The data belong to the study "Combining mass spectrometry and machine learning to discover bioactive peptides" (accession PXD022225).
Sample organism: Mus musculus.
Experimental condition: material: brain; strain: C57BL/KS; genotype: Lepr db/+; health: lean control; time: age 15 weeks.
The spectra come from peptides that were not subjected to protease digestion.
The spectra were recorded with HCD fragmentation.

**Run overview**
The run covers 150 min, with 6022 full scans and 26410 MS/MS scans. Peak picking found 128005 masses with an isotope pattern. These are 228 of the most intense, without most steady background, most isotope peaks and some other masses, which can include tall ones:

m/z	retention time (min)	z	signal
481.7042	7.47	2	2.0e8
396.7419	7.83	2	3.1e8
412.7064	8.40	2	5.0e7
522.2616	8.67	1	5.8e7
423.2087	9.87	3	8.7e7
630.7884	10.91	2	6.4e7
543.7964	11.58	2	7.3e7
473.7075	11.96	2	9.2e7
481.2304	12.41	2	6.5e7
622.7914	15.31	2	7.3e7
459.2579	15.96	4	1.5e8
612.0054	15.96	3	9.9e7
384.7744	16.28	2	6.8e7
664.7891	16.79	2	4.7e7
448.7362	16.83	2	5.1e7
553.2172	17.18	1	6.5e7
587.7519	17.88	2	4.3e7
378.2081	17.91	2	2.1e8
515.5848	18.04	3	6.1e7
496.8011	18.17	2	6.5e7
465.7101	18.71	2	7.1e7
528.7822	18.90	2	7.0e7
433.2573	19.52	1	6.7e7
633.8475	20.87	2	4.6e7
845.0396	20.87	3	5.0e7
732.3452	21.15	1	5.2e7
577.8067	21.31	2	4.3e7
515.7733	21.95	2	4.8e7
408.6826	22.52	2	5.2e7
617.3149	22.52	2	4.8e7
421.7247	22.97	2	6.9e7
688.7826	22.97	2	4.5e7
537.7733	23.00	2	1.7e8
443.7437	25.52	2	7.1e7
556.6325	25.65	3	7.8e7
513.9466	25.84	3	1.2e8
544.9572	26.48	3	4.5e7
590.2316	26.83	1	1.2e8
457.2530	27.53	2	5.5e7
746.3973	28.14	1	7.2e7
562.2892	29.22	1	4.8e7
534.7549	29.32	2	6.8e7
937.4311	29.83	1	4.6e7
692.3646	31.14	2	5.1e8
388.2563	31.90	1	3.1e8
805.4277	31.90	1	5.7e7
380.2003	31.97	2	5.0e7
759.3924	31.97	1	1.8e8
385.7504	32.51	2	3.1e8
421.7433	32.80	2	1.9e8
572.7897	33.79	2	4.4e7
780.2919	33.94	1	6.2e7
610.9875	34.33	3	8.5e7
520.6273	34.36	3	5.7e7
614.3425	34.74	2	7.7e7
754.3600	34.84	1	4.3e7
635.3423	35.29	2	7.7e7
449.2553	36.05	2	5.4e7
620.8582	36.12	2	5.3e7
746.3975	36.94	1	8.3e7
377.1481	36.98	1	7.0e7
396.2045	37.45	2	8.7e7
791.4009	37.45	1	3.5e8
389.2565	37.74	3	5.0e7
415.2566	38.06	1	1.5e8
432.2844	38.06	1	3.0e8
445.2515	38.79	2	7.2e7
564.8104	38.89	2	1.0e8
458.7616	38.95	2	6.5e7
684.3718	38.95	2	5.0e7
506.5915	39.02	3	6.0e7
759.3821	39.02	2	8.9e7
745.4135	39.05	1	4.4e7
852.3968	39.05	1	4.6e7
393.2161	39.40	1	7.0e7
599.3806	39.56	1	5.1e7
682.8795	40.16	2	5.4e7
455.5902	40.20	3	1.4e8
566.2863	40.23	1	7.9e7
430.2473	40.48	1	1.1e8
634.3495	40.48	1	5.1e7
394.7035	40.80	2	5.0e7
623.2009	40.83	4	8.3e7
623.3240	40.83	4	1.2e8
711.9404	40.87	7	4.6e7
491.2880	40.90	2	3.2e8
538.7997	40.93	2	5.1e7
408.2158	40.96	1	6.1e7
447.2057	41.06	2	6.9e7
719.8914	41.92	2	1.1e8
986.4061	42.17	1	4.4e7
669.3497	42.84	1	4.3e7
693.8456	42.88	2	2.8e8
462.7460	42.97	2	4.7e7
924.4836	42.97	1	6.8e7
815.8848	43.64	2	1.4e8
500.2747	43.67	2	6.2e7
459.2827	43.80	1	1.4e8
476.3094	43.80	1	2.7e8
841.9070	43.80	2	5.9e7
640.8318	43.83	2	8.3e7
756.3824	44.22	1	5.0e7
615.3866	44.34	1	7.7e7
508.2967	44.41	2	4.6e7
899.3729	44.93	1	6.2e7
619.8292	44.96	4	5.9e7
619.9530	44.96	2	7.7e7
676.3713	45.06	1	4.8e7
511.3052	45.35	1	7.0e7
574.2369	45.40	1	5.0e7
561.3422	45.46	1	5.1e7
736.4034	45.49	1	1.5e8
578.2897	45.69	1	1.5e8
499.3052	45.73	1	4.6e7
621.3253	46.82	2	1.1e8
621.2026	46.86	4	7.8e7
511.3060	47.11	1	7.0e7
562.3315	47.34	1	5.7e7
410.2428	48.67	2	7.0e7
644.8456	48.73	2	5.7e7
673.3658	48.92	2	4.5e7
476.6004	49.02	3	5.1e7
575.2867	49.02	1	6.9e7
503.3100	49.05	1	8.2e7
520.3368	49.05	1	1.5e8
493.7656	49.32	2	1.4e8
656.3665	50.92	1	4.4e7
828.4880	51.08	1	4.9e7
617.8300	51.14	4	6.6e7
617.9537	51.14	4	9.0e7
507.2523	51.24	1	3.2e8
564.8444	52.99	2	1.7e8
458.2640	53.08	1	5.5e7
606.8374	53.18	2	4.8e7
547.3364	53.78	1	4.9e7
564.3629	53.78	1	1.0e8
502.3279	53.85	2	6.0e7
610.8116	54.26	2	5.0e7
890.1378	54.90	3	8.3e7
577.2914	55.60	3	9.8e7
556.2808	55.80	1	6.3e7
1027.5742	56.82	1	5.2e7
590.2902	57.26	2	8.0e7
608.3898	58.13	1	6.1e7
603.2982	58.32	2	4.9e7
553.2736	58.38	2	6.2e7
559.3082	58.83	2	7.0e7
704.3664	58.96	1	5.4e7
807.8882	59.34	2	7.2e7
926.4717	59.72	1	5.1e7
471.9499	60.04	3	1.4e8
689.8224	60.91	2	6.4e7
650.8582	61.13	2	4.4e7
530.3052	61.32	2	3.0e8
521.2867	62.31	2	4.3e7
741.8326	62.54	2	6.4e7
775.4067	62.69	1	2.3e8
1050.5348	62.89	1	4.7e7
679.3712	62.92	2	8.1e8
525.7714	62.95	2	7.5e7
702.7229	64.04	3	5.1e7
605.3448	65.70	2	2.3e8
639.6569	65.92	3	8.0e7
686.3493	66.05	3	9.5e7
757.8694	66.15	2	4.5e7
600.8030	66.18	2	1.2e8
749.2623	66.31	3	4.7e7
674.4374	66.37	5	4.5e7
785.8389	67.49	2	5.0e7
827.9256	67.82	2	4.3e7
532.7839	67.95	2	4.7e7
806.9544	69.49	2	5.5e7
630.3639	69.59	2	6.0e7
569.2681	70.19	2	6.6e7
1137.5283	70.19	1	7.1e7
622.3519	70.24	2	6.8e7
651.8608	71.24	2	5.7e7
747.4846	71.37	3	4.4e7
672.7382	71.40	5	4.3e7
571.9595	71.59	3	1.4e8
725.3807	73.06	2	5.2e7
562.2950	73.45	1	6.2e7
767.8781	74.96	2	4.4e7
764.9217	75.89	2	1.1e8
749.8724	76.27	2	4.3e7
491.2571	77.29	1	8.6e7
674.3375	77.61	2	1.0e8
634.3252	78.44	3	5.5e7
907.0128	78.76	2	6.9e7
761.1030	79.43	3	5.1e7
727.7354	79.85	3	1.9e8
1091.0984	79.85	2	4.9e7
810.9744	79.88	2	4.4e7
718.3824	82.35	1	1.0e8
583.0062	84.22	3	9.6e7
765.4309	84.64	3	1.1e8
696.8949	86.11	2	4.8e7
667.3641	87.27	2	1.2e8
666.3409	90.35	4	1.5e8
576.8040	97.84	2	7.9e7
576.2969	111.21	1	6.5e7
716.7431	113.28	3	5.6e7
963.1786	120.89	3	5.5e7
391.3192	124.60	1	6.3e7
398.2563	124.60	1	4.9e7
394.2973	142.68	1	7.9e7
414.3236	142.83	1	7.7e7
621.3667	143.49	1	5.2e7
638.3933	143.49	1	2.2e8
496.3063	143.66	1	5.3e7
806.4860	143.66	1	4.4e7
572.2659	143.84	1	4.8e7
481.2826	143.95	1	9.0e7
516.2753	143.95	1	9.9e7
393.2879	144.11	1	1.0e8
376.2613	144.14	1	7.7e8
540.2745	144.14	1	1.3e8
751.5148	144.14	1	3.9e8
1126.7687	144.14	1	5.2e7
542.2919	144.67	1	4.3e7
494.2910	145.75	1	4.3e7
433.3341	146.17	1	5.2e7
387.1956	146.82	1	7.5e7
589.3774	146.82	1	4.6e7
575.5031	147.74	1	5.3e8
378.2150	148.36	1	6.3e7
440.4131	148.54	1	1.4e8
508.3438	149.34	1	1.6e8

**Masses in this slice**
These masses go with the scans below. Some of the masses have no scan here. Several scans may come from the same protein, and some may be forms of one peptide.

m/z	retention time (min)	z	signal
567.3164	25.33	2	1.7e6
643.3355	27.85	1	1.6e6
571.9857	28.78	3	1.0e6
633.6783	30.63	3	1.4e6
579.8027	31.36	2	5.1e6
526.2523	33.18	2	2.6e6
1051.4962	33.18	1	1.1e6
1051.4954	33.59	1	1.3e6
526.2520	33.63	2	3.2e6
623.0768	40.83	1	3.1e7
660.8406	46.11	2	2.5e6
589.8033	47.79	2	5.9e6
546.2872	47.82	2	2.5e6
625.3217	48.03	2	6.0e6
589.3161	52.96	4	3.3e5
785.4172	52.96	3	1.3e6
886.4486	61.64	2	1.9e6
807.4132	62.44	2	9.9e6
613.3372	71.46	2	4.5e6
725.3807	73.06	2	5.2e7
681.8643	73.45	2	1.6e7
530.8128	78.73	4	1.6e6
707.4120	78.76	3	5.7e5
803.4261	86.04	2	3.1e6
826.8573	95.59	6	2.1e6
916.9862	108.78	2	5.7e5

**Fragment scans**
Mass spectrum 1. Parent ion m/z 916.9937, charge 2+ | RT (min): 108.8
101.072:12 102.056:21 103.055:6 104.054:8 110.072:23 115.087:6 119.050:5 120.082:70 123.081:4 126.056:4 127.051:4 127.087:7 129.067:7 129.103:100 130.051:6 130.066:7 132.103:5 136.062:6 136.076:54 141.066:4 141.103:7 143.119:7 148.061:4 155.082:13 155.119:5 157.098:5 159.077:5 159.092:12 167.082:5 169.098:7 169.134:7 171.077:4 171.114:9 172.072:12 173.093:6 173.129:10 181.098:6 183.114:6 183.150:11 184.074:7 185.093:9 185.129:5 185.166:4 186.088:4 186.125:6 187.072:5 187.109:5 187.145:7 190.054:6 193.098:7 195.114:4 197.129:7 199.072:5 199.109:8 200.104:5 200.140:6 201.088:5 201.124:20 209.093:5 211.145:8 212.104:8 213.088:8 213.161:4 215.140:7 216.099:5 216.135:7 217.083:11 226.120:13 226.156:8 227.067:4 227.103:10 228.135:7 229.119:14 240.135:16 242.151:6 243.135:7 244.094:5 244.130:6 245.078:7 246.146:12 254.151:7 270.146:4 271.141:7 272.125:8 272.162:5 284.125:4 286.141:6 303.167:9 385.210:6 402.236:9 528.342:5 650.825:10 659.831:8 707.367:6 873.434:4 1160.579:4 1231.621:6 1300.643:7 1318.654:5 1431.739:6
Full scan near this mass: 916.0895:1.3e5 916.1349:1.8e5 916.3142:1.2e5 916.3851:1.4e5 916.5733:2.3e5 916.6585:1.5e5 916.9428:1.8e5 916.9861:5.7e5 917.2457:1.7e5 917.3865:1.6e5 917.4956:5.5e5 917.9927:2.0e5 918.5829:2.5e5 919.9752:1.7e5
Ion assignments:
- 132.103: y1
- 246.146: y2
- 303.167: y3
- 402.236: y4
- 216.135: b2
- 873.434: b9
- 1160.579: b12
- 1231.621: b13
- 1318.654: b14
- 659.831: b14++
- 1431.739: b15
- 228.135: y2-H2O
- 229.119: y2-NH3
- 286.141: y3-NH3
- 385.210: y4-NH3
- 199.109: b2-NH3
- 1300.643: b14-H2O
- 650.825: b14-H2O++
- 707.367: b15-H2O++
Peptide: SKGLGSDLDSSLASLVGNL [probable, 90%]
From: Clathrin coat assembly protein AP180 (Snap91, Q61548)

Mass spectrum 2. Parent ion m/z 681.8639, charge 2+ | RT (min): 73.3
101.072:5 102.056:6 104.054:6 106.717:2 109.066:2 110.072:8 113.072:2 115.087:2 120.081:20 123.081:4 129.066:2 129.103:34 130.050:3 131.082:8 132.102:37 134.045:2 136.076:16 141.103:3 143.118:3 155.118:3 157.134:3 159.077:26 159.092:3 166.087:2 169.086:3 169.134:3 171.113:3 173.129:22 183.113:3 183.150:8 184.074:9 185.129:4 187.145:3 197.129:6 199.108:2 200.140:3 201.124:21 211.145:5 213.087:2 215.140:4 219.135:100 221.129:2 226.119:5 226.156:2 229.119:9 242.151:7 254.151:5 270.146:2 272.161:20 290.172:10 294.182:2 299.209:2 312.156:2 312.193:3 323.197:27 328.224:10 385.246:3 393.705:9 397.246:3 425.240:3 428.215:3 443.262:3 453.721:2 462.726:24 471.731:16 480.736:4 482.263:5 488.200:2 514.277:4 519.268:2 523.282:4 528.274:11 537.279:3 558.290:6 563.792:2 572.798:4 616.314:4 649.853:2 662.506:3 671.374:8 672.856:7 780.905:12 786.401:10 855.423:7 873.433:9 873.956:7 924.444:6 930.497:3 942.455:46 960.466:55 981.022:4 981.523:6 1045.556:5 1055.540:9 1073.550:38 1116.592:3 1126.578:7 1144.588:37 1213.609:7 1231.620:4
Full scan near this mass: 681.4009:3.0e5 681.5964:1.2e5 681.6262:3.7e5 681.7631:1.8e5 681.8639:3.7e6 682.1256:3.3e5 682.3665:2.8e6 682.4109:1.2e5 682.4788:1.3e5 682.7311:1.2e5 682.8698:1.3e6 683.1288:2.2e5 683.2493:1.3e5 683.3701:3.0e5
Ion assignments:
- 132.102: y1
- 219.135: y2
- 290.172: y3
- 299.209: b3
- 443.262: b5
- 558.290: b6
- 671.374: b7
- 786.401: b8
- 393.705: b8++
- 873.433: b9
- 960.466: b10
- 480.736: b10++
- 1073.550: b11
- 537.279: b11++
- 1144.588: b12
- 572.798: b12++
- 1231.620: b13
- 616.314: b13++
- 201.124: y2-H2O
- 272.161: y3-H2O
- 385.246: y4-H2O
- 855.423: b9-H2O
- 428.215: b9-H2O++
- 942.455: b10-H2O
- 471.731: b10-H2O++
- 1055.540: b11-H2O
- 528.274: b11-H2O++
- 1126.578: b12-H2O
- 563.792: b12-H2O++
- 1213.609: b13-H2O
- 1045.556: a11
- 1116.592: a12
- 672.856: p-H2O++
- 131.082: internal AS-CO
- 143.118: internal GL-CO
- 157.134: internal LA-CO
- 159.077: internal AS
- 171.113: internal GL
- 185.129: internal LA
- 229.119: internal DL
Peptide: KGLGSDLDSSLASL [confident, 99%]
From: Clathrin coat assembly protein AP180 (Snap91, Q61548)

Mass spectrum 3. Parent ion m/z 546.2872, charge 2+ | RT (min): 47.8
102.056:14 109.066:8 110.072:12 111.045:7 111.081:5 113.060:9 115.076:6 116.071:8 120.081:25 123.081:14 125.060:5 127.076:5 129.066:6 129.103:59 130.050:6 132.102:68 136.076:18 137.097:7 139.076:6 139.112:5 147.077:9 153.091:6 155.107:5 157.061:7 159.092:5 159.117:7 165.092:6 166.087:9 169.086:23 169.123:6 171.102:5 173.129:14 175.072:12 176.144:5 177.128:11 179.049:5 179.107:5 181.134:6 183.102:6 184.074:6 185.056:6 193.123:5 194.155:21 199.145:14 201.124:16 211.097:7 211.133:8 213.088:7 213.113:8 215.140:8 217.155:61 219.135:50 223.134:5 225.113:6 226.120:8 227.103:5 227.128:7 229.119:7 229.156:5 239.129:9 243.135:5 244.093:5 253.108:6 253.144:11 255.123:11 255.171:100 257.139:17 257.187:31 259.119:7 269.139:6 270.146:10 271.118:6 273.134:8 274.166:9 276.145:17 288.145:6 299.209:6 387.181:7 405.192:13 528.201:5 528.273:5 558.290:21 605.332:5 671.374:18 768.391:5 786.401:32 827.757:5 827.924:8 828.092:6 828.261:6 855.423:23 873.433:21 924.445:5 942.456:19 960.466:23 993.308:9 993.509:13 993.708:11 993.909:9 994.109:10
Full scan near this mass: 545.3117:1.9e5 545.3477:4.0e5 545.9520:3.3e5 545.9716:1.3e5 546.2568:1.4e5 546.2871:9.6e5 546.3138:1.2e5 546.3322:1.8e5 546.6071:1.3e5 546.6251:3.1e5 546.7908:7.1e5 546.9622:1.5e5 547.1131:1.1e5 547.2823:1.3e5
Relative to scan 2, this peptide measures about 271.15 Da lighter. Shared peaks include scan 2's b3, b6, b7, b8, b9, b10, y1 and y2.
Ion assignments:
- 132.102: y1
- 219.135: y2
- 299.209: b3
- 558.290: b6
- 671.374: b7
- 786.401: b8
- 873.433: b9
- 960.466: b10
- 201.124: y2-H2O
- 768.391: b8-H2O
- 855.423: b9-H2O
- 942.456: b10-H2O
Peptide: KGLGSDLDSSL [confident, 99%]
From: Clathrin coat assembly protein AP180 (Snap91, Q61548)

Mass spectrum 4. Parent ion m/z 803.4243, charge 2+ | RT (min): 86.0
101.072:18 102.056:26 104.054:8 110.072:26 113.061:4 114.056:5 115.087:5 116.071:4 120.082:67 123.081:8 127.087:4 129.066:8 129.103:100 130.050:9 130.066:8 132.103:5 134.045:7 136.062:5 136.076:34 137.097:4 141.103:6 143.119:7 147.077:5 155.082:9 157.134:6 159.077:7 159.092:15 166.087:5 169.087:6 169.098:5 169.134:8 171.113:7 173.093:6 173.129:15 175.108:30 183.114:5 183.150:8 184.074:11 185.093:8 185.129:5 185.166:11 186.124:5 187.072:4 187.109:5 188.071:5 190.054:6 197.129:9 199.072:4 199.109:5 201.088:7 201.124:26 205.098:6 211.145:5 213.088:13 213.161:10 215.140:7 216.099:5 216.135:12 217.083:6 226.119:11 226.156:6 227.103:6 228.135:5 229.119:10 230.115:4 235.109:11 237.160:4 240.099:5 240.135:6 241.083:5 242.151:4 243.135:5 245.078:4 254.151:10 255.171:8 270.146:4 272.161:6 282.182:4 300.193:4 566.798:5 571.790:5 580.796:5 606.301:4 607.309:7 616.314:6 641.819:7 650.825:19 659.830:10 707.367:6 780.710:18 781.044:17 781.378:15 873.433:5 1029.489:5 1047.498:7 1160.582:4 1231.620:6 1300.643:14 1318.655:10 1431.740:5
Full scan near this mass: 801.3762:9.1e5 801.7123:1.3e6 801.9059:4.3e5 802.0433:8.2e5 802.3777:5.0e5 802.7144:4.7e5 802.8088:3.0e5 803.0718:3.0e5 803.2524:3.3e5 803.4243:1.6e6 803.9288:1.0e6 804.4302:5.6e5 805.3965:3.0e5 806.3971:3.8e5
Relative to scan 1, the neutral mass is about 227.14 Da lighter. Shared peaks include that scan's b2, b9, b12, b13, b14, b14++ and b15.
Ion assignments:
- 175.108: y2
- 216.135: b2
- 873.433: b9
- 1047.498: b11
- 1160.582: b12
- 580.796: b12++
- 1231.620: b13
- 616.314: b13++
- 1318.655: b14
- 659.830: b14++
- 1431.740: b15
- 199.109: b2-NH3
- 1029.489: b11-H2O
- 571.790: b12-H2O++
- 607.309: b13-H2O++
- 1300.643: b14-H2O
- 650.825: b14-H2O++
- 707.367: b15-H2O++
Peptide: SKGLGSDLDSSLASLVG [probable, 90%]
From: Clathrin coat assembly protein AP180 (Snap91, Q61548)

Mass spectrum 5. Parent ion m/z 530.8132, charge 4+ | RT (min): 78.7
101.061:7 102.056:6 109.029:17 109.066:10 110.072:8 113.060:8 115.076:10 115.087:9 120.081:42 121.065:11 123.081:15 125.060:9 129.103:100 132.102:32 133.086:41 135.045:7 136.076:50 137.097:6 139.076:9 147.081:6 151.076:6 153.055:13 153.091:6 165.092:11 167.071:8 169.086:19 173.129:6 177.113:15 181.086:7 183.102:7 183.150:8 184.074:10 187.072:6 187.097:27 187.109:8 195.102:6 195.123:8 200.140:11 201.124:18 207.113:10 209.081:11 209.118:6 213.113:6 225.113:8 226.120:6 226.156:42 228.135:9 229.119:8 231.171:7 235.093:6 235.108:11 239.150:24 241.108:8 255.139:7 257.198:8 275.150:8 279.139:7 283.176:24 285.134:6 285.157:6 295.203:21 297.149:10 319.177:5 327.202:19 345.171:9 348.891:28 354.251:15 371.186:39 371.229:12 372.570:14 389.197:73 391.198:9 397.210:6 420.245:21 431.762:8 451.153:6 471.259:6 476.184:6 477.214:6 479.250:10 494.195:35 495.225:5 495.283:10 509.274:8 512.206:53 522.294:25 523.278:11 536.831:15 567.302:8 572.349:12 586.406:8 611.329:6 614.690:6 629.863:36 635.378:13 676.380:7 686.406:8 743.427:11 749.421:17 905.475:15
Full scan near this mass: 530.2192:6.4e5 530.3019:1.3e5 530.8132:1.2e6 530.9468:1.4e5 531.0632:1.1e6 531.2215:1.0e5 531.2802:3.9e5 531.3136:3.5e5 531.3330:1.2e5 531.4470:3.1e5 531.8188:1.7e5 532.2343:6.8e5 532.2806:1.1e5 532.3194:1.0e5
Ion assignments:
- 132.102: y1
- 522.294: y4
- 635.378: y5
- 749.421: y6
- 226.156: b2
- 354.251: b3
- 431.762: b8++
- 536.831: b10++
- 572.349: b11++
- 629.863: b12++
- 420.245: b12+++
- 686.406: b13++
- 743.427: b14++
- 614.690: b17+++
- 391.198: internal KDF
- 397.210: internal DPLA
- 471.259: internal NIKD
- 509.274: internal PPAKD
- 120.081: Imm-F
Peptide: PKKPPAKDPLADLNIKDFL [confident, 99%]
From: Clathrin coat assembly protein AP180 (Snap91, Q61548)

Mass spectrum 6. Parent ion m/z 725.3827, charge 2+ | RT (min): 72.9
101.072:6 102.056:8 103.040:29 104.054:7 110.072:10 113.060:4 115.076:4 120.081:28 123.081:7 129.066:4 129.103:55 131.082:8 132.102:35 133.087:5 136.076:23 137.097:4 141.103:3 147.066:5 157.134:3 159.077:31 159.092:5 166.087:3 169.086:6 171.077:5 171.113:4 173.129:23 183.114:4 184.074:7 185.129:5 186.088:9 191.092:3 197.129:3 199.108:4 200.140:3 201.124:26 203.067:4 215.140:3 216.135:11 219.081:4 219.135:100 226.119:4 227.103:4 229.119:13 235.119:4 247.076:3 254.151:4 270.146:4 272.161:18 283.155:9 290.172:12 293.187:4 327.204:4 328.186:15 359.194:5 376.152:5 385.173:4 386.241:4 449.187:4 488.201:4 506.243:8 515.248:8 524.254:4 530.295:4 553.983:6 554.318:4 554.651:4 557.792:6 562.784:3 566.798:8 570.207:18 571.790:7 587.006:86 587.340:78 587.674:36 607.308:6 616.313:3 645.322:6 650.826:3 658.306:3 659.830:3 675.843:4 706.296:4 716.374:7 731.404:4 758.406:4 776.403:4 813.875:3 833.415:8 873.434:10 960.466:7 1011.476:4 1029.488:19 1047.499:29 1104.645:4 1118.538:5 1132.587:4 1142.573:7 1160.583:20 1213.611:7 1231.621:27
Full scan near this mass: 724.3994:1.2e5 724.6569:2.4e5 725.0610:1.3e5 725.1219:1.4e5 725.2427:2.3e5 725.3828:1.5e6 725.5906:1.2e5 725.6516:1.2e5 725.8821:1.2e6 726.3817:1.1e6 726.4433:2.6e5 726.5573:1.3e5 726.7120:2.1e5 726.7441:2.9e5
Against scan 2, this peptide measures about 87.04 Da heavier. Recurring here: scan 2's y1, y2 and y3. Moved by the same mass: scan 2's b3 to 386.241 (b4 here), b5 to 530.295 (b6 here), b6 to 645.322 (b7 here), b7 to 758.406 (b8 here), b8 to 873.434 (b9 here).
Ion assignments:
- 132.102: y1
- 219.135: y2
- 290.172: y3
- 216.135: b2
- 386.241: b4
- 530.295: b6
- 645.322: b7
- 758.406: b8
- 873.434: b9
- 960.466: b10
- 1047.499: b11
- 524.254: b11++
- 1160.583: b12
- 1231.621: b13
- 616.313: b13++
- 659.830: b14++
- 201.124: y2-H2O
- 272.161: y3-H2O
- 199.108: b2-NH3
- 1029.488: b11-H2O
- 515.248: b11-H2O++
- 1142.573: b12-H2O
- 571.790: b12-H2O++
- 1213.611: b13-H2O
- 607.308: b13-H2O++
- 650.826: b14-H2O++
- 1132.587: a12
- 716.374: p-H2O++
- 359.194: internal SSLA
Peptide: SKGLGSDLDSSLASL [confident, 99%]
From: Clathrin coat assembly protein AP180 (Snap91, Q61548)

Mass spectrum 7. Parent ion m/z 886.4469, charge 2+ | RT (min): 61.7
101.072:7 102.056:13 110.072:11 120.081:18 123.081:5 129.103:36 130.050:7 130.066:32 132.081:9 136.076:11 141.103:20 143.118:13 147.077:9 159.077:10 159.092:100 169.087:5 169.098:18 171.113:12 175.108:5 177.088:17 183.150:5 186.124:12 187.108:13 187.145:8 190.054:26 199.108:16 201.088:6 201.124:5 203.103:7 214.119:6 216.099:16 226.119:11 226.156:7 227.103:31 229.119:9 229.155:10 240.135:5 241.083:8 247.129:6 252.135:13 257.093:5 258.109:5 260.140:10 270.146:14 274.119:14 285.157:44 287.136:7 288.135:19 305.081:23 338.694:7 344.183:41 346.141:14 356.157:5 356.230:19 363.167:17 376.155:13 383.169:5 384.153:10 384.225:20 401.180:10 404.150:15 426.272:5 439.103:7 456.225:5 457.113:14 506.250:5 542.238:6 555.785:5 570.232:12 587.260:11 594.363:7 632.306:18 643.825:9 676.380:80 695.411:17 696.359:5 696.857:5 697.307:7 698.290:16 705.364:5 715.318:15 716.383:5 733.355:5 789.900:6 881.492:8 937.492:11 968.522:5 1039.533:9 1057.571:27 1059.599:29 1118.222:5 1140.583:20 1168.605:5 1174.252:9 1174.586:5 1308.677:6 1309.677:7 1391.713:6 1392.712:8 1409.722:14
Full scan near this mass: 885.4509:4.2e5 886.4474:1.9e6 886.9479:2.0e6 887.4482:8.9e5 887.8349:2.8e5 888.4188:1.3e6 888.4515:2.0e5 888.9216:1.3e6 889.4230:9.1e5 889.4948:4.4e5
Ion assignments:
- 177.088: y2
- 363.167: y3
- 632.306: y6
- 733.355: y7
- 1057.571: y10
- 159.077: b2
- 216.099: b3
- 287.136: b4
- 401.180: b5
- 587.260: b6
- 715.318: b7
- 1039.533: b10
- 1140.583: b11
- 1308.677: b13
- 1409.722: b14
- 705.364: b14++
- 1168.605: y11-NH3
- 383.169: b5-H2O
- 384.153: b5-NH3
- 570.232: b6-NH3
- 697.307: b7-H2O
- 698.290: b7-NH3
- 1391.713: b14-H2O
- 696.359: b14-H2O++
- 696.857: b14-NH3++
- 252.135: internal TPA-H2O
- 270.146: internal TPA
- 426.272: internal PKVT
- 456.225: internal PATW
- 594.363: internal PKVTPA
- 101.072: Imm-Q
- 159.092: Imm-W
- 1309.677: b13 13C
- 1392.712: b14-H2O 13C
Peptide: TGGANWQPKVTPATWSA [confident, 99%]
From: Clathrin coat assembly protein AP180 (Snap91, Q61548)

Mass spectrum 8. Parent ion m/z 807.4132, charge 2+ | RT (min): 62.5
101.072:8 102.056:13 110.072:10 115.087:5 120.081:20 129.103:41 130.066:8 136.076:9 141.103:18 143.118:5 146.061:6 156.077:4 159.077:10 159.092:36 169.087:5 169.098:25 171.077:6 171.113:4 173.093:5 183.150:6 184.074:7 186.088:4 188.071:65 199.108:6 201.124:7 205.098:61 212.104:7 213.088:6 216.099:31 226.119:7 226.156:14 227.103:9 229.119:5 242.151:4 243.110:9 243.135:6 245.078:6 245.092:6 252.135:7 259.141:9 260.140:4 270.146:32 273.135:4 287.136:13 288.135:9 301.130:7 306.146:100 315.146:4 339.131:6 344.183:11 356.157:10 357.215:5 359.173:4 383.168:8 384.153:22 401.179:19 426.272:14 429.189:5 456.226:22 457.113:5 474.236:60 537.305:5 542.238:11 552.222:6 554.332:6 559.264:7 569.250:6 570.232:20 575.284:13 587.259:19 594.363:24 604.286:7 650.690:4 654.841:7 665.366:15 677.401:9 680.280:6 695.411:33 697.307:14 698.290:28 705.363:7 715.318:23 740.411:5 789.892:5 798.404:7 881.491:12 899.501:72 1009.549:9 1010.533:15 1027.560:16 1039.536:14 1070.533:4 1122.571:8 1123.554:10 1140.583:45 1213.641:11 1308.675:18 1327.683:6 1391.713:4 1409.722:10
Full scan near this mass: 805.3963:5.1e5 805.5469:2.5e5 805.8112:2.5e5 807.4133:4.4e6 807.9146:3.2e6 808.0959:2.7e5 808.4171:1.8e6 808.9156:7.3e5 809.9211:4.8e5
Compared with scan 7, the neutral mass is about 158.07 Da lighter. Recurring here: that scan's b5, b6, b7, b10, b11, b13, b14 and b14++. Moved by the same mass: that scan's y3 to 205.098 (y1 here), y6 to 474.236 (y4 here), y7 to 575.284 (y5 here), y10 to 899.501 (y8 here).
Ion assignments:
- 205.098: y1
- 306.146: y2
- 474.236: y4
- 575.284: y5
- 899.501: y8
- 1027.560: y9
- 1213.641: y10
- 1327.683: y11
- 159.077: b2
- 216.099: b3
- 287.136: b4
- 401.179: b5
- 587.259: b6
- 715.318: b7
- 1039.536: b10
- 1140.583: b11
- 1308.675: b13
- 654.841: b13++
- 1409.722: b14
- 705.363: b14++
- 288.135: y2-H2O
- 359.173: y3-H2O
- 456.226: y4-H2O
- 881.491: y8-H2O
- 1009.549: y9-H2O
- 1010.533: y9-NH3
- 383.168: b5-H2O
- 384.153: b5-NH3
- 569.250: b6-H2O
- 570.232: b6-NH3
- 697.307: b7-H2O
- 698.290: b7-NH3
- 1122.571: b11-H2O
- 1123.554: b11-NH3
- 1391.713: b14-H2O
- 259.141: a4
- 559.264: a6
- 798.404: p-H2O++
- 141.103: internal PA-CO
- 169.098: internal PA
- 171.113: internal TP-CO
- 173.093: internal AT
- 186.088: internal AN
- 199.108: internal TP
- 201.124: internal VT
- 226.119: internal QP
- 226.156: internal PK
- 243.110: internal GAN
- 252.135: internal TPA-H2O
- 270.146: internal TPA
- 273.135: internal NW-CO
- 301.130: internal NW
- 315.146: internal WQ
- 426.272: internal PKVT
- 429.189: internal NWQ
- 594.363: internal PKVTPA
- 101.072: Imm-Q
- 159.092: Imm-W
Peptide: TGGANWQPKVTPATW [confident, 99%]
From: Clathrin coat assembly protein AP180 (Snap91, Q61548)

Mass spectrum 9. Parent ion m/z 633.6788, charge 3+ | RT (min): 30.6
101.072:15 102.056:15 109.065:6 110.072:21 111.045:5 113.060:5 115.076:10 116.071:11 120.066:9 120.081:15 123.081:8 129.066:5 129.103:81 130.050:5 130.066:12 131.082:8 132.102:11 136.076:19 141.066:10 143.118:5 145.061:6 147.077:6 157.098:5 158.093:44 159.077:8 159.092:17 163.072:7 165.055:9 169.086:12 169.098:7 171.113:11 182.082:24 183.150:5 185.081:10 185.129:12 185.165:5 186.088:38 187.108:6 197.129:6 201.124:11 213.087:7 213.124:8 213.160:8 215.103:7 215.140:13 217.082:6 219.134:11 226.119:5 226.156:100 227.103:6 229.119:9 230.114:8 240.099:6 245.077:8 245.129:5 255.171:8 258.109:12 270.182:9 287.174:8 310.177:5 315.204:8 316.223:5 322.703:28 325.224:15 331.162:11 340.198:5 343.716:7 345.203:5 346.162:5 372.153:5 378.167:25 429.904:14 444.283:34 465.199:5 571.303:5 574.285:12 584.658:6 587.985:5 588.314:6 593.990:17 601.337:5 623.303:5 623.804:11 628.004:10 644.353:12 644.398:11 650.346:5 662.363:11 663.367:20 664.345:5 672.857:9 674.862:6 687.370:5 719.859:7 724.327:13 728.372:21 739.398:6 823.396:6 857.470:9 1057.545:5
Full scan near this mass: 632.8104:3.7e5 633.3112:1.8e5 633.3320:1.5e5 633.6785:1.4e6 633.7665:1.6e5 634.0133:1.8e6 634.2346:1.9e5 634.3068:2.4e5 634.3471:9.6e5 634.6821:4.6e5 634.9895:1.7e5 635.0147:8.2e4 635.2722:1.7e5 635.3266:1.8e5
Ion assignments:
- 120.066: y1
- 219.134: y2
- 444.283: y4
- 1057.545: y10
- 857.470: y16++
- 186.088: b2
- 372.153: b4
- 571.303: b12++
- 664.345: b13++
- 728.372: b14++
- 102.056: y1-H2O
- 201.124: y2-H2O
- 719.859: b14-NH3++
- 158.093: a2
- 628.004: p-NH3+++
- 240.099: internal AGE-H2O
- 258.109: internal AGE
- 325.224: internal PKV
- 101.072: Imm-Q
- 159.092: Imm-W
Peptide: NAGEKKLTGGANWQPKVT [probable, 90%]
From: Clathrin coat assembly protein AP180 (Snap91, Q61548)

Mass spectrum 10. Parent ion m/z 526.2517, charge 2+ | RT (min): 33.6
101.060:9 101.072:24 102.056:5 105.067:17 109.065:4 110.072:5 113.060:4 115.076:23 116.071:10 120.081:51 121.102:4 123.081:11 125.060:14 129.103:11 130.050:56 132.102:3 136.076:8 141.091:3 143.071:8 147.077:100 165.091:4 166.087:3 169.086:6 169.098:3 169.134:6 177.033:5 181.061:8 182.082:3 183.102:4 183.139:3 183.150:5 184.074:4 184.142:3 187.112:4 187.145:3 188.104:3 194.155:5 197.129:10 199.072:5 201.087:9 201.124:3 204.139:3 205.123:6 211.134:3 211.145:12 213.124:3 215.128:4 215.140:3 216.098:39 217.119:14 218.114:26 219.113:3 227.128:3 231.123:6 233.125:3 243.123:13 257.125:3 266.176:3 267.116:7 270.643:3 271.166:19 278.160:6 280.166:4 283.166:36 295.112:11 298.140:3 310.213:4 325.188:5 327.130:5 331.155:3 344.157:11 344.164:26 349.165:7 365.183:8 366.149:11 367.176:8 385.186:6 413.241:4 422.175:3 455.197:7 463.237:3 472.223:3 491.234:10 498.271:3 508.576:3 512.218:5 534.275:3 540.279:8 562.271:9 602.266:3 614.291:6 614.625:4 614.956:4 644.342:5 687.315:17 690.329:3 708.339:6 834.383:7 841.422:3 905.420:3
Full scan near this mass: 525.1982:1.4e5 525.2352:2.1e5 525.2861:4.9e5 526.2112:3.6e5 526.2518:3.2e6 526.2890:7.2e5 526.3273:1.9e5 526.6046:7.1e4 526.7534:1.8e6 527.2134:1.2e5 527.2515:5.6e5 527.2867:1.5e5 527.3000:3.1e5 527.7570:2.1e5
Ion assignments:
- 147.077: y1
- 218.114: y2
- 365.183: y3
- 512.218: y4
- 708.339: y6
- 216.098: b2
- 344.157: b3
- 540.279: b5
- 687.315: b6
- 834.383: b7
- 905.420: b8
- 130.050: y1-NH3
- 201.087: y2-NH3
- 644.342: y6-CH4SO
- 199.072: b2-NH3
- 327.130: b3-NH3
- 841.422: b8-CH4SO
- 188.104: a2
- 325.188: internal QPV
- 344.164: internal PVM(+15.99)
- 366.149: internal M(+15.99)FA
- 472.223: internal QPVM(+15.99)
- 491.234: internal PVM(+15.99)F
- 562.271: internal PVM(+15.99)FA
- 101.072: Imm-Q
- 120.081: Imm-F
Peptide: SQQPVM(+15.99)FAQ [confident, 99%]
From: Clathrin coat assembly protein AP180 (Snap91, Q61548)

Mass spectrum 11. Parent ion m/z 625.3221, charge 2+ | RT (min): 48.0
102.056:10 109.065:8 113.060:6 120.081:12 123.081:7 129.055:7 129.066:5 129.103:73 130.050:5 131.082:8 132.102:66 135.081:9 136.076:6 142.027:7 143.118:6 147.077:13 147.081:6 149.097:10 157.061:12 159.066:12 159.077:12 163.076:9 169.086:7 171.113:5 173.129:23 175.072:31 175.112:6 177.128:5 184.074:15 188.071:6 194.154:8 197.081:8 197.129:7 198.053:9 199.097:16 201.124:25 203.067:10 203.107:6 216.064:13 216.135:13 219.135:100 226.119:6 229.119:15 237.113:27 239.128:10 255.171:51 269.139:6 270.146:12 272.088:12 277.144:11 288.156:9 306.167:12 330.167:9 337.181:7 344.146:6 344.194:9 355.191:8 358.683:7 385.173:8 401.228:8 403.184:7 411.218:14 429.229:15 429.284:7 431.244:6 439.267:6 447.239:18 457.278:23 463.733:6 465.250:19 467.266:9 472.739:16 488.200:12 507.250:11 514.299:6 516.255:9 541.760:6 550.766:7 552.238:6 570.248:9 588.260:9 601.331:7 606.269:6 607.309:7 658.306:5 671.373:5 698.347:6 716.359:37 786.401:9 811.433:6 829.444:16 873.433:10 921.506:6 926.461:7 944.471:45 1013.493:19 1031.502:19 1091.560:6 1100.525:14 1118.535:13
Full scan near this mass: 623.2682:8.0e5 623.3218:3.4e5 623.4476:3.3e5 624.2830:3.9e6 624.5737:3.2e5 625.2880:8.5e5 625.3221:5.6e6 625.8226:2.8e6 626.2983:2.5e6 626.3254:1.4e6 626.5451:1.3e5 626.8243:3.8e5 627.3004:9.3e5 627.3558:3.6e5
Relative to scan 3, the neutral mass is about 158.07 Da heavier. Recurring here: that scan's y1 and y2. Moved by the same mass: that scan's b3 to 457.278 (b5 here), b6 to 716.359 (b8 here), b7 to 829.444 (b9 here), b8 to 944.471 (b10 here), b9 to 1031.502 (b11 here).
Ion assignments:
- 132.102: y1
- 219.135: y2
- 306.167: y3
- 1091.560: y11
- 159.077: b2
- 344.194: b4
- 457.278: b5
- 514.299: b6
- 601.331: b7
- 716.359: b8
- 358.683: b8++
- 829.444: b9
- 944.471: b10
- 472.739: b10++
- 1031.502: b11
- 516.255: b11++
- 1118.535: b12
- 201.124: y2-H2O
- 288.156: y3-H2O
- 403.184: y4-H2O
- 270.146: b3-NH3
- 439.267: b5-H2O
- 698.347: b8-H2O
- 811.433: b9-H2O
- 926.461: b10-H2O
- 463.733: b10-H2O++
- 1013.493: b11-H2O
- 507.250: b11-H2O++
- 1100.525: b12-H2O
- 550.766: b12-H2O++
- 131.082: a2
- 429.284: a5
- 143.118: internal GL-CO
- 147.077: internal SS-CO
- 157.061: internal SS-H2O
- 171.113: internal GL
- 175.072: internal SS
- 203.067: internal SD
- 216.135: internal SK
- 229.119: internal DL
- 344.146: internal DLD
Peptide: ASKGLGSDLDSSL [confident, 99%]
From: Clathrin coat assembly protein AP180 (Snap91, Q61548)

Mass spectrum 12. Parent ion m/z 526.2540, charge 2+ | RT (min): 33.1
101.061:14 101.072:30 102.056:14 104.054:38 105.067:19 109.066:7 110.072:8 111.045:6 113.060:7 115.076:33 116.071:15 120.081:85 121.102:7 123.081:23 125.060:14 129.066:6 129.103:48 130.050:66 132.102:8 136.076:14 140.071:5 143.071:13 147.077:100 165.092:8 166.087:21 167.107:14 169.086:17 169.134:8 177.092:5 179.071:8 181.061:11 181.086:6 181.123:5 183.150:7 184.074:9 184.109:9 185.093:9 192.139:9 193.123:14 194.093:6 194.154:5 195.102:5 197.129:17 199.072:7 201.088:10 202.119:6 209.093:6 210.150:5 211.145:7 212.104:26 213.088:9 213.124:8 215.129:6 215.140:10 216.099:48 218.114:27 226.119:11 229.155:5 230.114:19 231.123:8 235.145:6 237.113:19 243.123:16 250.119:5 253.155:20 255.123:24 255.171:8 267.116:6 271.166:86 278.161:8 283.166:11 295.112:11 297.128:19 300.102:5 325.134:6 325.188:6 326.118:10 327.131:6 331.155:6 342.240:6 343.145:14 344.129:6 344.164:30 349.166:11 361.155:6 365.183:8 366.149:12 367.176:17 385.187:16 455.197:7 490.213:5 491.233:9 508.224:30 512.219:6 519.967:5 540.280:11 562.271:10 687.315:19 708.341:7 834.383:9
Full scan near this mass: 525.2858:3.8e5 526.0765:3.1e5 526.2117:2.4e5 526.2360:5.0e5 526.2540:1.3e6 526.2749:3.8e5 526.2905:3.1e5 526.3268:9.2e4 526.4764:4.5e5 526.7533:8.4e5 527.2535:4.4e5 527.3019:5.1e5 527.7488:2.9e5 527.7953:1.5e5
Same precursor as scan 10. Shared peaks include that scan's b5, b6, b7, y1, y2, y3, y4 and y6.
Ion assignments:
- 147.077: y1
- 218.114: y2
- 365.183: y3
- 512.219: y4
- 708.341: y6
- 216.099: b2
- 540.280: b5
- 687.315: b6
- 834.383: b7
- 129.066: y1-H2O
- 130.050: y1-NH3
- 201.088: y2-NH3
- 199.072: b2-NH3
- 327.131: b3-NH3
- 325.188: internal QPV
- 344.164: internal PVM(+15.99)
- 366.149: internal M(+15.99)FA
- 491.233: internal PVM(+15.99)F
- 562.271: internal PVM(+15.99)FA
- 101.072: Imm-Q
- 104.054: Imm-M
- 120.081: Imm-F
Peptide: SQQPVM(+15.99)FAQ [confident, 99%]
From: Clathrin coat assembly protein AP180 (Snap91, Q61548)

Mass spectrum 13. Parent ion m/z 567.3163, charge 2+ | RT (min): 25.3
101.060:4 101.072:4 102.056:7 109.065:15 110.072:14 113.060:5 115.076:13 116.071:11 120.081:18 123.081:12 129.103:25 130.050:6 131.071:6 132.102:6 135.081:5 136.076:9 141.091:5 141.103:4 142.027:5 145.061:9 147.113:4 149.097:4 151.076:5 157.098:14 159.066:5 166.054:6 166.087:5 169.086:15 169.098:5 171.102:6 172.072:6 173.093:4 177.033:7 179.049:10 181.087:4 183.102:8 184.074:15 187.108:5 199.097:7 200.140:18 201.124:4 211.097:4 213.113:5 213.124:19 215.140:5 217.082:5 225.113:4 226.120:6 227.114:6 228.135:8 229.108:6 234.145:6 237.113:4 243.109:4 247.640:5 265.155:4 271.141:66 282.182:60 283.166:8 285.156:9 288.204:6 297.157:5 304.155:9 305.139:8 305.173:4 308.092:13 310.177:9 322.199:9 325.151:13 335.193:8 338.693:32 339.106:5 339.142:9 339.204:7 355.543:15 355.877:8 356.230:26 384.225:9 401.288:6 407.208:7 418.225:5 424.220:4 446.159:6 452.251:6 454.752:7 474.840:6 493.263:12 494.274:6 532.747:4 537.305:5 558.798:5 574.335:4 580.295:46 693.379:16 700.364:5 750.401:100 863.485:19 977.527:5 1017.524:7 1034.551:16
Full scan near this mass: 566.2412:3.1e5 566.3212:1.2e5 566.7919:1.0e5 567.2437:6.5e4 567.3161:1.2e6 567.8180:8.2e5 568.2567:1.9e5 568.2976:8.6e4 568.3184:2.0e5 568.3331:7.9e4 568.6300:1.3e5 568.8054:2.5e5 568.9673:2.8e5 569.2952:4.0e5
Ion assignments:
- 147.113: y1
- 234.145: y2
- 335.193: y3
- 493.263: y5
- 580.295: y6
- 693.379: y7
- 750.401: y8
- 863.485: y9
- 977.527: y10
- 1034.551: y11
- 157.098: b2
- 271.141: b3
- 384.225: b4
- 1017.524: y11-NH3
- 424.220: b5-NH3
- 537.305: b6-NH3
- 129.103: a2
- 356.230: a4
- 558.798: p-NH3++
- 285.156: internal GNL
Peptide: VGNLGISGTTSK [confident, 99%]
From: Clathrin coat assembly protein AP180 (Snap91, Q61548)

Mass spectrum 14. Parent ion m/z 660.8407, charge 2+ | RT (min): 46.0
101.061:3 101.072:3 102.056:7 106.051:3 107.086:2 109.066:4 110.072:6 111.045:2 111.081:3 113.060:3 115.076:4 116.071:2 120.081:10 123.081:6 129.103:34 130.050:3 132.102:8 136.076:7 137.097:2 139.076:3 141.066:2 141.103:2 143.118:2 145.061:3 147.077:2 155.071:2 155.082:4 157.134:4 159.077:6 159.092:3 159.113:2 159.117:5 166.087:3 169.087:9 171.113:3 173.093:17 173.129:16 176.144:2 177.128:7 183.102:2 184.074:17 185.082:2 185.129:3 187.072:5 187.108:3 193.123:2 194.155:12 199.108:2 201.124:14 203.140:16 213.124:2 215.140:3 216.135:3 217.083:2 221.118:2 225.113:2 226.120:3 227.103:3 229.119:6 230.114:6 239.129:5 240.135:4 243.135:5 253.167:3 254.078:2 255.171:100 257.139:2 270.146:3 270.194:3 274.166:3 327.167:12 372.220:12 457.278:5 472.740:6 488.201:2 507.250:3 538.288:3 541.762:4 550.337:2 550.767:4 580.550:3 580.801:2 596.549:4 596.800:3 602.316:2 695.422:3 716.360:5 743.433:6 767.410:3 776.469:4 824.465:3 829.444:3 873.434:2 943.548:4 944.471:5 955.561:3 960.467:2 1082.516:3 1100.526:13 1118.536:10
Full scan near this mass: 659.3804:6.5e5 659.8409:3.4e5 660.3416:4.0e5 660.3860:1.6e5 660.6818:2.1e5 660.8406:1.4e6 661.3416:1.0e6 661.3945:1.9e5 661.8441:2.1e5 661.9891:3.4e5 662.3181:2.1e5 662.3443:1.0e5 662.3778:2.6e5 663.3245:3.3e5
Compared with scan 11, the neutral mass is about 71.04 Da heavier. Recurring here: scan 11's b2, b5, b8, b9, b10, b10++ and b12. Moved by the same mass: that scan's y1 to 203.140 (y2 here).
Ion assignments:
- 203.140: y2
- 159.077: b2
- 457.278: b5
- 716.360: b8
- 829.444: b9
- 944.471: b10
- 472.740: b10++
- 1118.536: b12
- 185.129: y2-H2O
- 141.066: b2-H2O
- 270.146: b3-NH3
- 327.167: b4-NH3
- 507.250: b11-H2O++
- 1100.526: b12-H2O
- 550.767: b12-H2O++
Peptide: ASKGLGSDLDSSLA [probable, 90%]
From: Clathrin coat assembly protein AP180 (Snap91, Q61548)

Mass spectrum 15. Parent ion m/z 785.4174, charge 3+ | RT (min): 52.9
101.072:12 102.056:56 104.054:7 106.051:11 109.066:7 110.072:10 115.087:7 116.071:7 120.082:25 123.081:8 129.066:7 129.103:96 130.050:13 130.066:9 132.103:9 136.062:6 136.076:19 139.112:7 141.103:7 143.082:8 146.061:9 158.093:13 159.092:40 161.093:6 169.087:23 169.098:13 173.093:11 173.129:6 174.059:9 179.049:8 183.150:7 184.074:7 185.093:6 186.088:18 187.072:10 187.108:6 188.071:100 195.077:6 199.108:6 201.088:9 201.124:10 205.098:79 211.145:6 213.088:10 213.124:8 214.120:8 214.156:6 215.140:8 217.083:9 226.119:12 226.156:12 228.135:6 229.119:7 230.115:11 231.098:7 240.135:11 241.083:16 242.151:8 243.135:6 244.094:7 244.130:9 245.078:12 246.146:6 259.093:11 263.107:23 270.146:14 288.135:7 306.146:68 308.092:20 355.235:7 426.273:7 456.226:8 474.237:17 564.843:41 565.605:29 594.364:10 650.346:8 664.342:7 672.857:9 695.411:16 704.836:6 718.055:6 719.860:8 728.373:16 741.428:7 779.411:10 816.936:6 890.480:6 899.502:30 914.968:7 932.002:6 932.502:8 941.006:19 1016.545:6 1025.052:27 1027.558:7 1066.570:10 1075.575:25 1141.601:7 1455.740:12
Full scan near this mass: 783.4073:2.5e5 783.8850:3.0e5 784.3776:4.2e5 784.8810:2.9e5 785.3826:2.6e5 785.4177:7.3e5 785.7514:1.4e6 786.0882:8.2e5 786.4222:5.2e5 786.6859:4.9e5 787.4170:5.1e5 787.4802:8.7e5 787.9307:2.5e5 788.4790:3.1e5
Against scan 9, the neutral mass is about 455.22 Da heavier. Recurring here: scan 9's b2, b13++ and b14++.
Ion assignments:
- 205.098: y1
- 306.146: y2
- 474.237: y4
- 186.088: b2
- 741.428: b7
- 899.502: b9
- 1027.558: b11
- 1141.601: b12
- 664.342: b13++
- 1455.740: b14
- 728.373: b14++
- 890.480: b17++
- 941.006: b18++
- 1025.052: b20++
- 1075.575: b21++
- 288.135: y2-H2O
- 456.226: y4-H2O
- 719.860: b14-NH3++
- 932.002: b18-H2O++
- 932.502: b18-NH3++
- 1016.545: b20-NH3++
- 1066.570: b21-H2O++
- 158.093: a2
- 779.411: p-H2O+++
- 270.146: internal TPA
- 426.273: internal PKVT
- 594.364: internal PKVTPA
- 101.072: Imm-Q
- 102.056: Imm-E
- 159.092: Imm-W
Peptide: NAGEKKLTGGANWQPKVTPATW [confident, 99%]
From: Clathrin coat assembly protein AP180 (Snap91, Q61548)

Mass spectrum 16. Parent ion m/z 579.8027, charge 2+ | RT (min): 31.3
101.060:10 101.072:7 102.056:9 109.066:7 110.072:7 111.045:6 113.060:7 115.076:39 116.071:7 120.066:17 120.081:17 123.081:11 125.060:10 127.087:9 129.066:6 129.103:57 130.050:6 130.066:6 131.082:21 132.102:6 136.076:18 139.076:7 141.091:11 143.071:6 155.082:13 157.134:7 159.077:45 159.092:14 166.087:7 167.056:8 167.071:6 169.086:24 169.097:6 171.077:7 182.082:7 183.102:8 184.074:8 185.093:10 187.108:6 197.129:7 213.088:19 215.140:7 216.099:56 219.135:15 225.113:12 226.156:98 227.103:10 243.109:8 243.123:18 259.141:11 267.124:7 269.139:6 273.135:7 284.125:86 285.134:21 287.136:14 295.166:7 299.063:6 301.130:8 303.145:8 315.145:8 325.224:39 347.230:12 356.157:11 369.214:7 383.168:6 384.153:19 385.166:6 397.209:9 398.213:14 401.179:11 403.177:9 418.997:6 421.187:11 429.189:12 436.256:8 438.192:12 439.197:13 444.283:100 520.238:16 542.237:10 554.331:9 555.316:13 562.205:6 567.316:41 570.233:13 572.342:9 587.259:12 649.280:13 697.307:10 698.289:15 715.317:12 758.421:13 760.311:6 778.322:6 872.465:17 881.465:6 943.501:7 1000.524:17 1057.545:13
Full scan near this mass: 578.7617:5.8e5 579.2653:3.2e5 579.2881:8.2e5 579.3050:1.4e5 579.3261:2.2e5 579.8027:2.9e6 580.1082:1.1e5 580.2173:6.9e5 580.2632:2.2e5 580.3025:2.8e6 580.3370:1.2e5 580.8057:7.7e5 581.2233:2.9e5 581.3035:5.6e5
Relative to scan 8, the neutral mass is about 455.22 Da lighter. Recurring here: scan 8's b2, b3, b4, b5, b6 and b7. Moved by the same mass: scan 8's y5 to 120.066 (y1 here), y8 to 444.283 (y4 here), y9 to 572.342 (y5 here), y10 to 758.421 (y6 here), y11 to 872.465 (y7 here).
Ion assignments:
- 120.066: y1
- 219.135: y2
- 347.230: y3
- 444.283: y4
- 572.342: y5
- 758.421: y6
- 872.465: y7
- 943.501: y8
- 1000.524: y9
- 1057.545: y10
- 159.077: b2
- 216.099: b3
- 287.136: b4
- 401.179: b5
- 587.259: b6
- 715.317: b7
- 102.056: y1-H2O
- 554.331: y5-H2O
- 555.316: y5-NH3
- 383.168: b5-H2O
- 384.153: b5-NH3
- 570.233: b6-NH3
- 697.307: b7-H2O
- 698.289: b7-NH3
- 131.082: a2
- 259.141: a4
- 243.109: internal GAN
- 325.224: internal PKV
- 429.189: internal NWQ
- 101.072: Imm-Q
- 159.092: Imm-W
Peptide: TGGANWQPKVT [confident, 99%]
From: Clathrin coat assembly protein AP180 (Snap91, Q61548)

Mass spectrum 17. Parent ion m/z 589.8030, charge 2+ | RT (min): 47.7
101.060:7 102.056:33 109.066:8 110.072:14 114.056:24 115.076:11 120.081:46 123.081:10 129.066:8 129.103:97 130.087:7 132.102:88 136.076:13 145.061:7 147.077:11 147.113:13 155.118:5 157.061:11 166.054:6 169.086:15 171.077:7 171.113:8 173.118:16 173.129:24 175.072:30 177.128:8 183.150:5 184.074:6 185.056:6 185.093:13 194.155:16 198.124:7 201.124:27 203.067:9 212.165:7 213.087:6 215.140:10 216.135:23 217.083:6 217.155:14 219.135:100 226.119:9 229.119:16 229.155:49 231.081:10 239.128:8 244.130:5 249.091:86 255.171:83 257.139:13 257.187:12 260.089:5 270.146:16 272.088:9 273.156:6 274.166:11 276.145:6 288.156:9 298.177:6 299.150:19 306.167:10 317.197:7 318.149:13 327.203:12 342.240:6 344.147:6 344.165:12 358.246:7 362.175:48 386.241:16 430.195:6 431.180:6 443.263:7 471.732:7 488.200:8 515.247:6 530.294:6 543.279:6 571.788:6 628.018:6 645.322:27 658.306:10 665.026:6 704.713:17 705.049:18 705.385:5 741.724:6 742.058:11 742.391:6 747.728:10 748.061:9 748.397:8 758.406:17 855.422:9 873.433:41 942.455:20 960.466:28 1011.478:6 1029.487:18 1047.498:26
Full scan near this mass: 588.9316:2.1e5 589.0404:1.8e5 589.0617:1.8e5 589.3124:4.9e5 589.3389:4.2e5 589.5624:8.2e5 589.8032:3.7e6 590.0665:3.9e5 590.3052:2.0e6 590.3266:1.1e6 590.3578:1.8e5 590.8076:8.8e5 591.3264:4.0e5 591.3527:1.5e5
Against scan 11, this peptide measures about 71.04 Da lighter. Recurring here: that scan's y1, y2 and y3. Shifted by that mass: that scan's b4 to 273.156 (b3 here), b5 to 386.241 (b4 here), b6 to 443.263 (b5 here), b7 to 530.294 (b6 here), b8 to 645.322 (b7 here).
Ion assignments:
- 132.102: y1
- 219.135: y2
- 306.167: y3
- 216.135: b2
- 273.156: b3
- 386.241: b4
- 443.263: b5
- 530.294: b6
- 645.322: b7
- 758.406: b8
- 873.433: b9
- 960.466: b10
- 1047.498: b11
- 201.124: y2-H2O
- 288.156: y3-H2O
- 198.124: b2-H2O
- 257.139: b6-NH3++
- 855.422: b9-H2O
- 942.455: b10-H2O
- 471.732: b10-H2O++
- 1029.487: b11-H2O
- 515.247: b11-H2O++
- 358.246: a4
- 260.089: internal GSD
- 344.147: internal DLD
- 431.180: internal SDLD
Peptide: SKGLGSDLDSSL [confident, 99%]
From: Clathrin coat assembly protein AP180 (Snap91, Q61548)

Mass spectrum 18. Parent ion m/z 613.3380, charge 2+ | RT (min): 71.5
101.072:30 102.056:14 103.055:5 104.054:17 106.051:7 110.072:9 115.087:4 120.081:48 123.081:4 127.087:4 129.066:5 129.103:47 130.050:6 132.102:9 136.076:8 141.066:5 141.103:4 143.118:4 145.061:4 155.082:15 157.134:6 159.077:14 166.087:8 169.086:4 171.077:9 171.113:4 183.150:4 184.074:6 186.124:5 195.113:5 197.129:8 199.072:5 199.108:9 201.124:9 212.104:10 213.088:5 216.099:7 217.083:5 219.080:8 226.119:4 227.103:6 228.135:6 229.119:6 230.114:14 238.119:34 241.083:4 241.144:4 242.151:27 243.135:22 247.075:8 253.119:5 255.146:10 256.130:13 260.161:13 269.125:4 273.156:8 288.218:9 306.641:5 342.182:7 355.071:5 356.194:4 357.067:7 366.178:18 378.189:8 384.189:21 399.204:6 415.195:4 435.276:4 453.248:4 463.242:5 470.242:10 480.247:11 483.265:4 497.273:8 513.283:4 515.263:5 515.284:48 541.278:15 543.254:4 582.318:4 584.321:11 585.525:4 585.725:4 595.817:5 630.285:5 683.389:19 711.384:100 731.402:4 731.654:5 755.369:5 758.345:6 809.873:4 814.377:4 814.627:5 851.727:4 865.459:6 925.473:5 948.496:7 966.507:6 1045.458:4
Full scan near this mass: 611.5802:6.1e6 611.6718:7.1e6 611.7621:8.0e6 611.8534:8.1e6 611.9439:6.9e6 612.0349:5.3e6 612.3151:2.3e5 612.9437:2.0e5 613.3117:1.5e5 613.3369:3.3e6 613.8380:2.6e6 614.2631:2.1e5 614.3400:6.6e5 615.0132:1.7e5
Ion assignments:
- 132.102: y1
- 260.161: y2
- 515.284: y5
- 195.113: b2
- 342.182: b3
- 399.204: b4
- 470.242: b5
- 541.278: b6
- 711.384: b8
- 865.459: b10
- 966.507: b11
- 242.151: y2-H2O
- 243.135: y2-NH3
- 497.273: y5-H2O
- 948.496: b11-H2O
- 513.283: a6
- 683.389: a8
- 238.119: internal PGT-H2O
- 256.130: internal PGT
- 384.189: internal PGTQ
- 515.263: internal PFGAAA
- 101.072: Imm-Q
- 120.081: Imm-F
Peptide: PPFGAAAVPGTQL [confident, 99%]
From: Clathrin coat assembly protein AP180 (Snap91, Q61548)

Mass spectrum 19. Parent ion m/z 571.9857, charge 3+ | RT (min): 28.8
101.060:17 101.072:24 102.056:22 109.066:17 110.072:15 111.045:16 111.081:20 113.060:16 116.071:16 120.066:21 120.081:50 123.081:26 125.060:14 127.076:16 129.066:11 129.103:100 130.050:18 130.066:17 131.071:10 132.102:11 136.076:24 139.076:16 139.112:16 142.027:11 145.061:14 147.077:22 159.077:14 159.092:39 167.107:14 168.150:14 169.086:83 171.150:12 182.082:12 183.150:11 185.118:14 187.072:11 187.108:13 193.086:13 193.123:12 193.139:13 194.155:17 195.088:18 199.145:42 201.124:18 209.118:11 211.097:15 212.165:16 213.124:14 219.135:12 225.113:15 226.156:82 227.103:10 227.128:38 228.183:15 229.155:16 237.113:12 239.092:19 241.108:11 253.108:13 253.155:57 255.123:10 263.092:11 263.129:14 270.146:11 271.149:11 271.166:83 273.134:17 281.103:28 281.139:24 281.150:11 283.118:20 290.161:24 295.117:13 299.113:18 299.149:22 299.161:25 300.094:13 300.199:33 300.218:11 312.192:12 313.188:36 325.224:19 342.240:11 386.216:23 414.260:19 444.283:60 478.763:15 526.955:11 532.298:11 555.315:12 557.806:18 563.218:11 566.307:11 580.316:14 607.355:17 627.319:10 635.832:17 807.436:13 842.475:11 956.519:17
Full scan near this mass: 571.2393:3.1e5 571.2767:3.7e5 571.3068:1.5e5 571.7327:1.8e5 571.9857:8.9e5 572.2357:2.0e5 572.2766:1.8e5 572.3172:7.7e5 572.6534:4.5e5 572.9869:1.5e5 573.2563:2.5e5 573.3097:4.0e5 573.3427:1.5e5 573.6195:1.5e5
Compared with scan 9, this peptide measures about 185.08 Da lighter. Recurring here: that scan's y1, y2 and y4. Shifted by that mass, divided by the ion's charge: scan 9's b4 to 187.072 (b2 here), b12++ to 478.763 (b10++ here), b14++ to 635.832 (b12++ here).
Ion assignments:
- 120.066: y1
- 219.135: y2
- 444.283: y4
- 187.072: b2
- 842.475: b9
- 956.519: b10
- 478.763: b10++
- 635.832: b12++
- 102.056: y1-H2O
- 201.124: y2-H2O
- 555.315: y5-NH3
- 627.319: b12-NH3++
- 159.077: a2
- 566.307: p-NH3+++
- 101.072: Imm-Q
- 159.092: Imm-W
Peptide: GEKKLTGGANWQPKVT [probable, 90%]
From: Clathrin coat assembly protein AP180 (Snap91, Q61548)

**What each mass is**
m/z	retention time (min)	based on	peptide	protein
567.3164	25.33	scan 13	VGNLGISGTTSK	Snap91
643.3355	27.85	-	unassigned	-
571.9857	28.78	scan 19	GEKKLTGGANWQPKVT	Snap91
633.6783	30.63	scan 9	NAGEKKLTGGANWQPKVT	Snap91
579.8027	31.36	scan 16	TGGANWQPKVT	Snap91
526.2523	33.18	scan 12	SQQPVM(+15.99)FAQ	Snap91
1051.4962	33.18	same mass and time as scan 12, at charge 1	SQQPVM(+15.99)FAQ	Snap91
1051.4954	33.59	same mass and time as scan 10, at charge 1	SQQPVM(+15.99)FAQ	Snap91
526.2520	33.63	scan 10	SQQPVM(+15.99)FAQ	Snap91
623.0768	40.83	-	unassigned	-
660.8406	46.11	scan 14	ASKGLGSDLDSSLA	Snap91
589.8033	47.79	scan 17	SKGLGSDLDSSL	Snap91
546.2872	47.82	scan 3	KGLGSDLDSSL	Snap91
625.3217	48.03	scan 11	ASKGLGSDLDSSL	Snap91
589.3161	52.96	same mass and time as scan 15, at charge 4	NAGEKKLTGGANWQPKVTPATW	Snap91
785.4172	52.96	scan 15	NAGEKKLTGGANWQPKVTPATW	Snap91
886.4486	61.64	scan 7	TGGANWQPKVTPATWSA	Snap91
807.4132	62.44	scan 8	TGGANWQPKVTPATW	Snap91
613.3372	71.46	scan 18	PPFGAAAVPGTQL	Snap91
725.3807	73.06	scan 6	SKGLGSDLDSSLASL	Snap91
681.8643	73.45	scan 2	KGLGSDLDSSLASL	Snap91
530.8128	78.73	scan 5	PKKPPAKDPLADLNIKDFL	Snap91
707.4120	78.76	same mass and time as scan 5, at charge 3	PKKPPAKDPLADLNIKDFL	Snap91
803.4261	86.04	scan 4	SKGLGSDLDSSLASLVG	Snap91
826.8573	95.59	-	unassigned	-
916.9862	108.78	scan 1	SKGLGSDLDSSLASLVGNL	Snap91

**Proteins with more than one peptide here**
- Scans 1, 2, 3, 4, 5, 6, 7, 8, 9, 10, 11, 12, 13, 14, 15, 16, 17, 18 and 19: 18 peptides of Clathrin coat assembly protein AP180 (Snap91, Q61548). These scans cover residues 747-774, 781-804, 847-855, 860-872 and 883-901 of its 901 residues.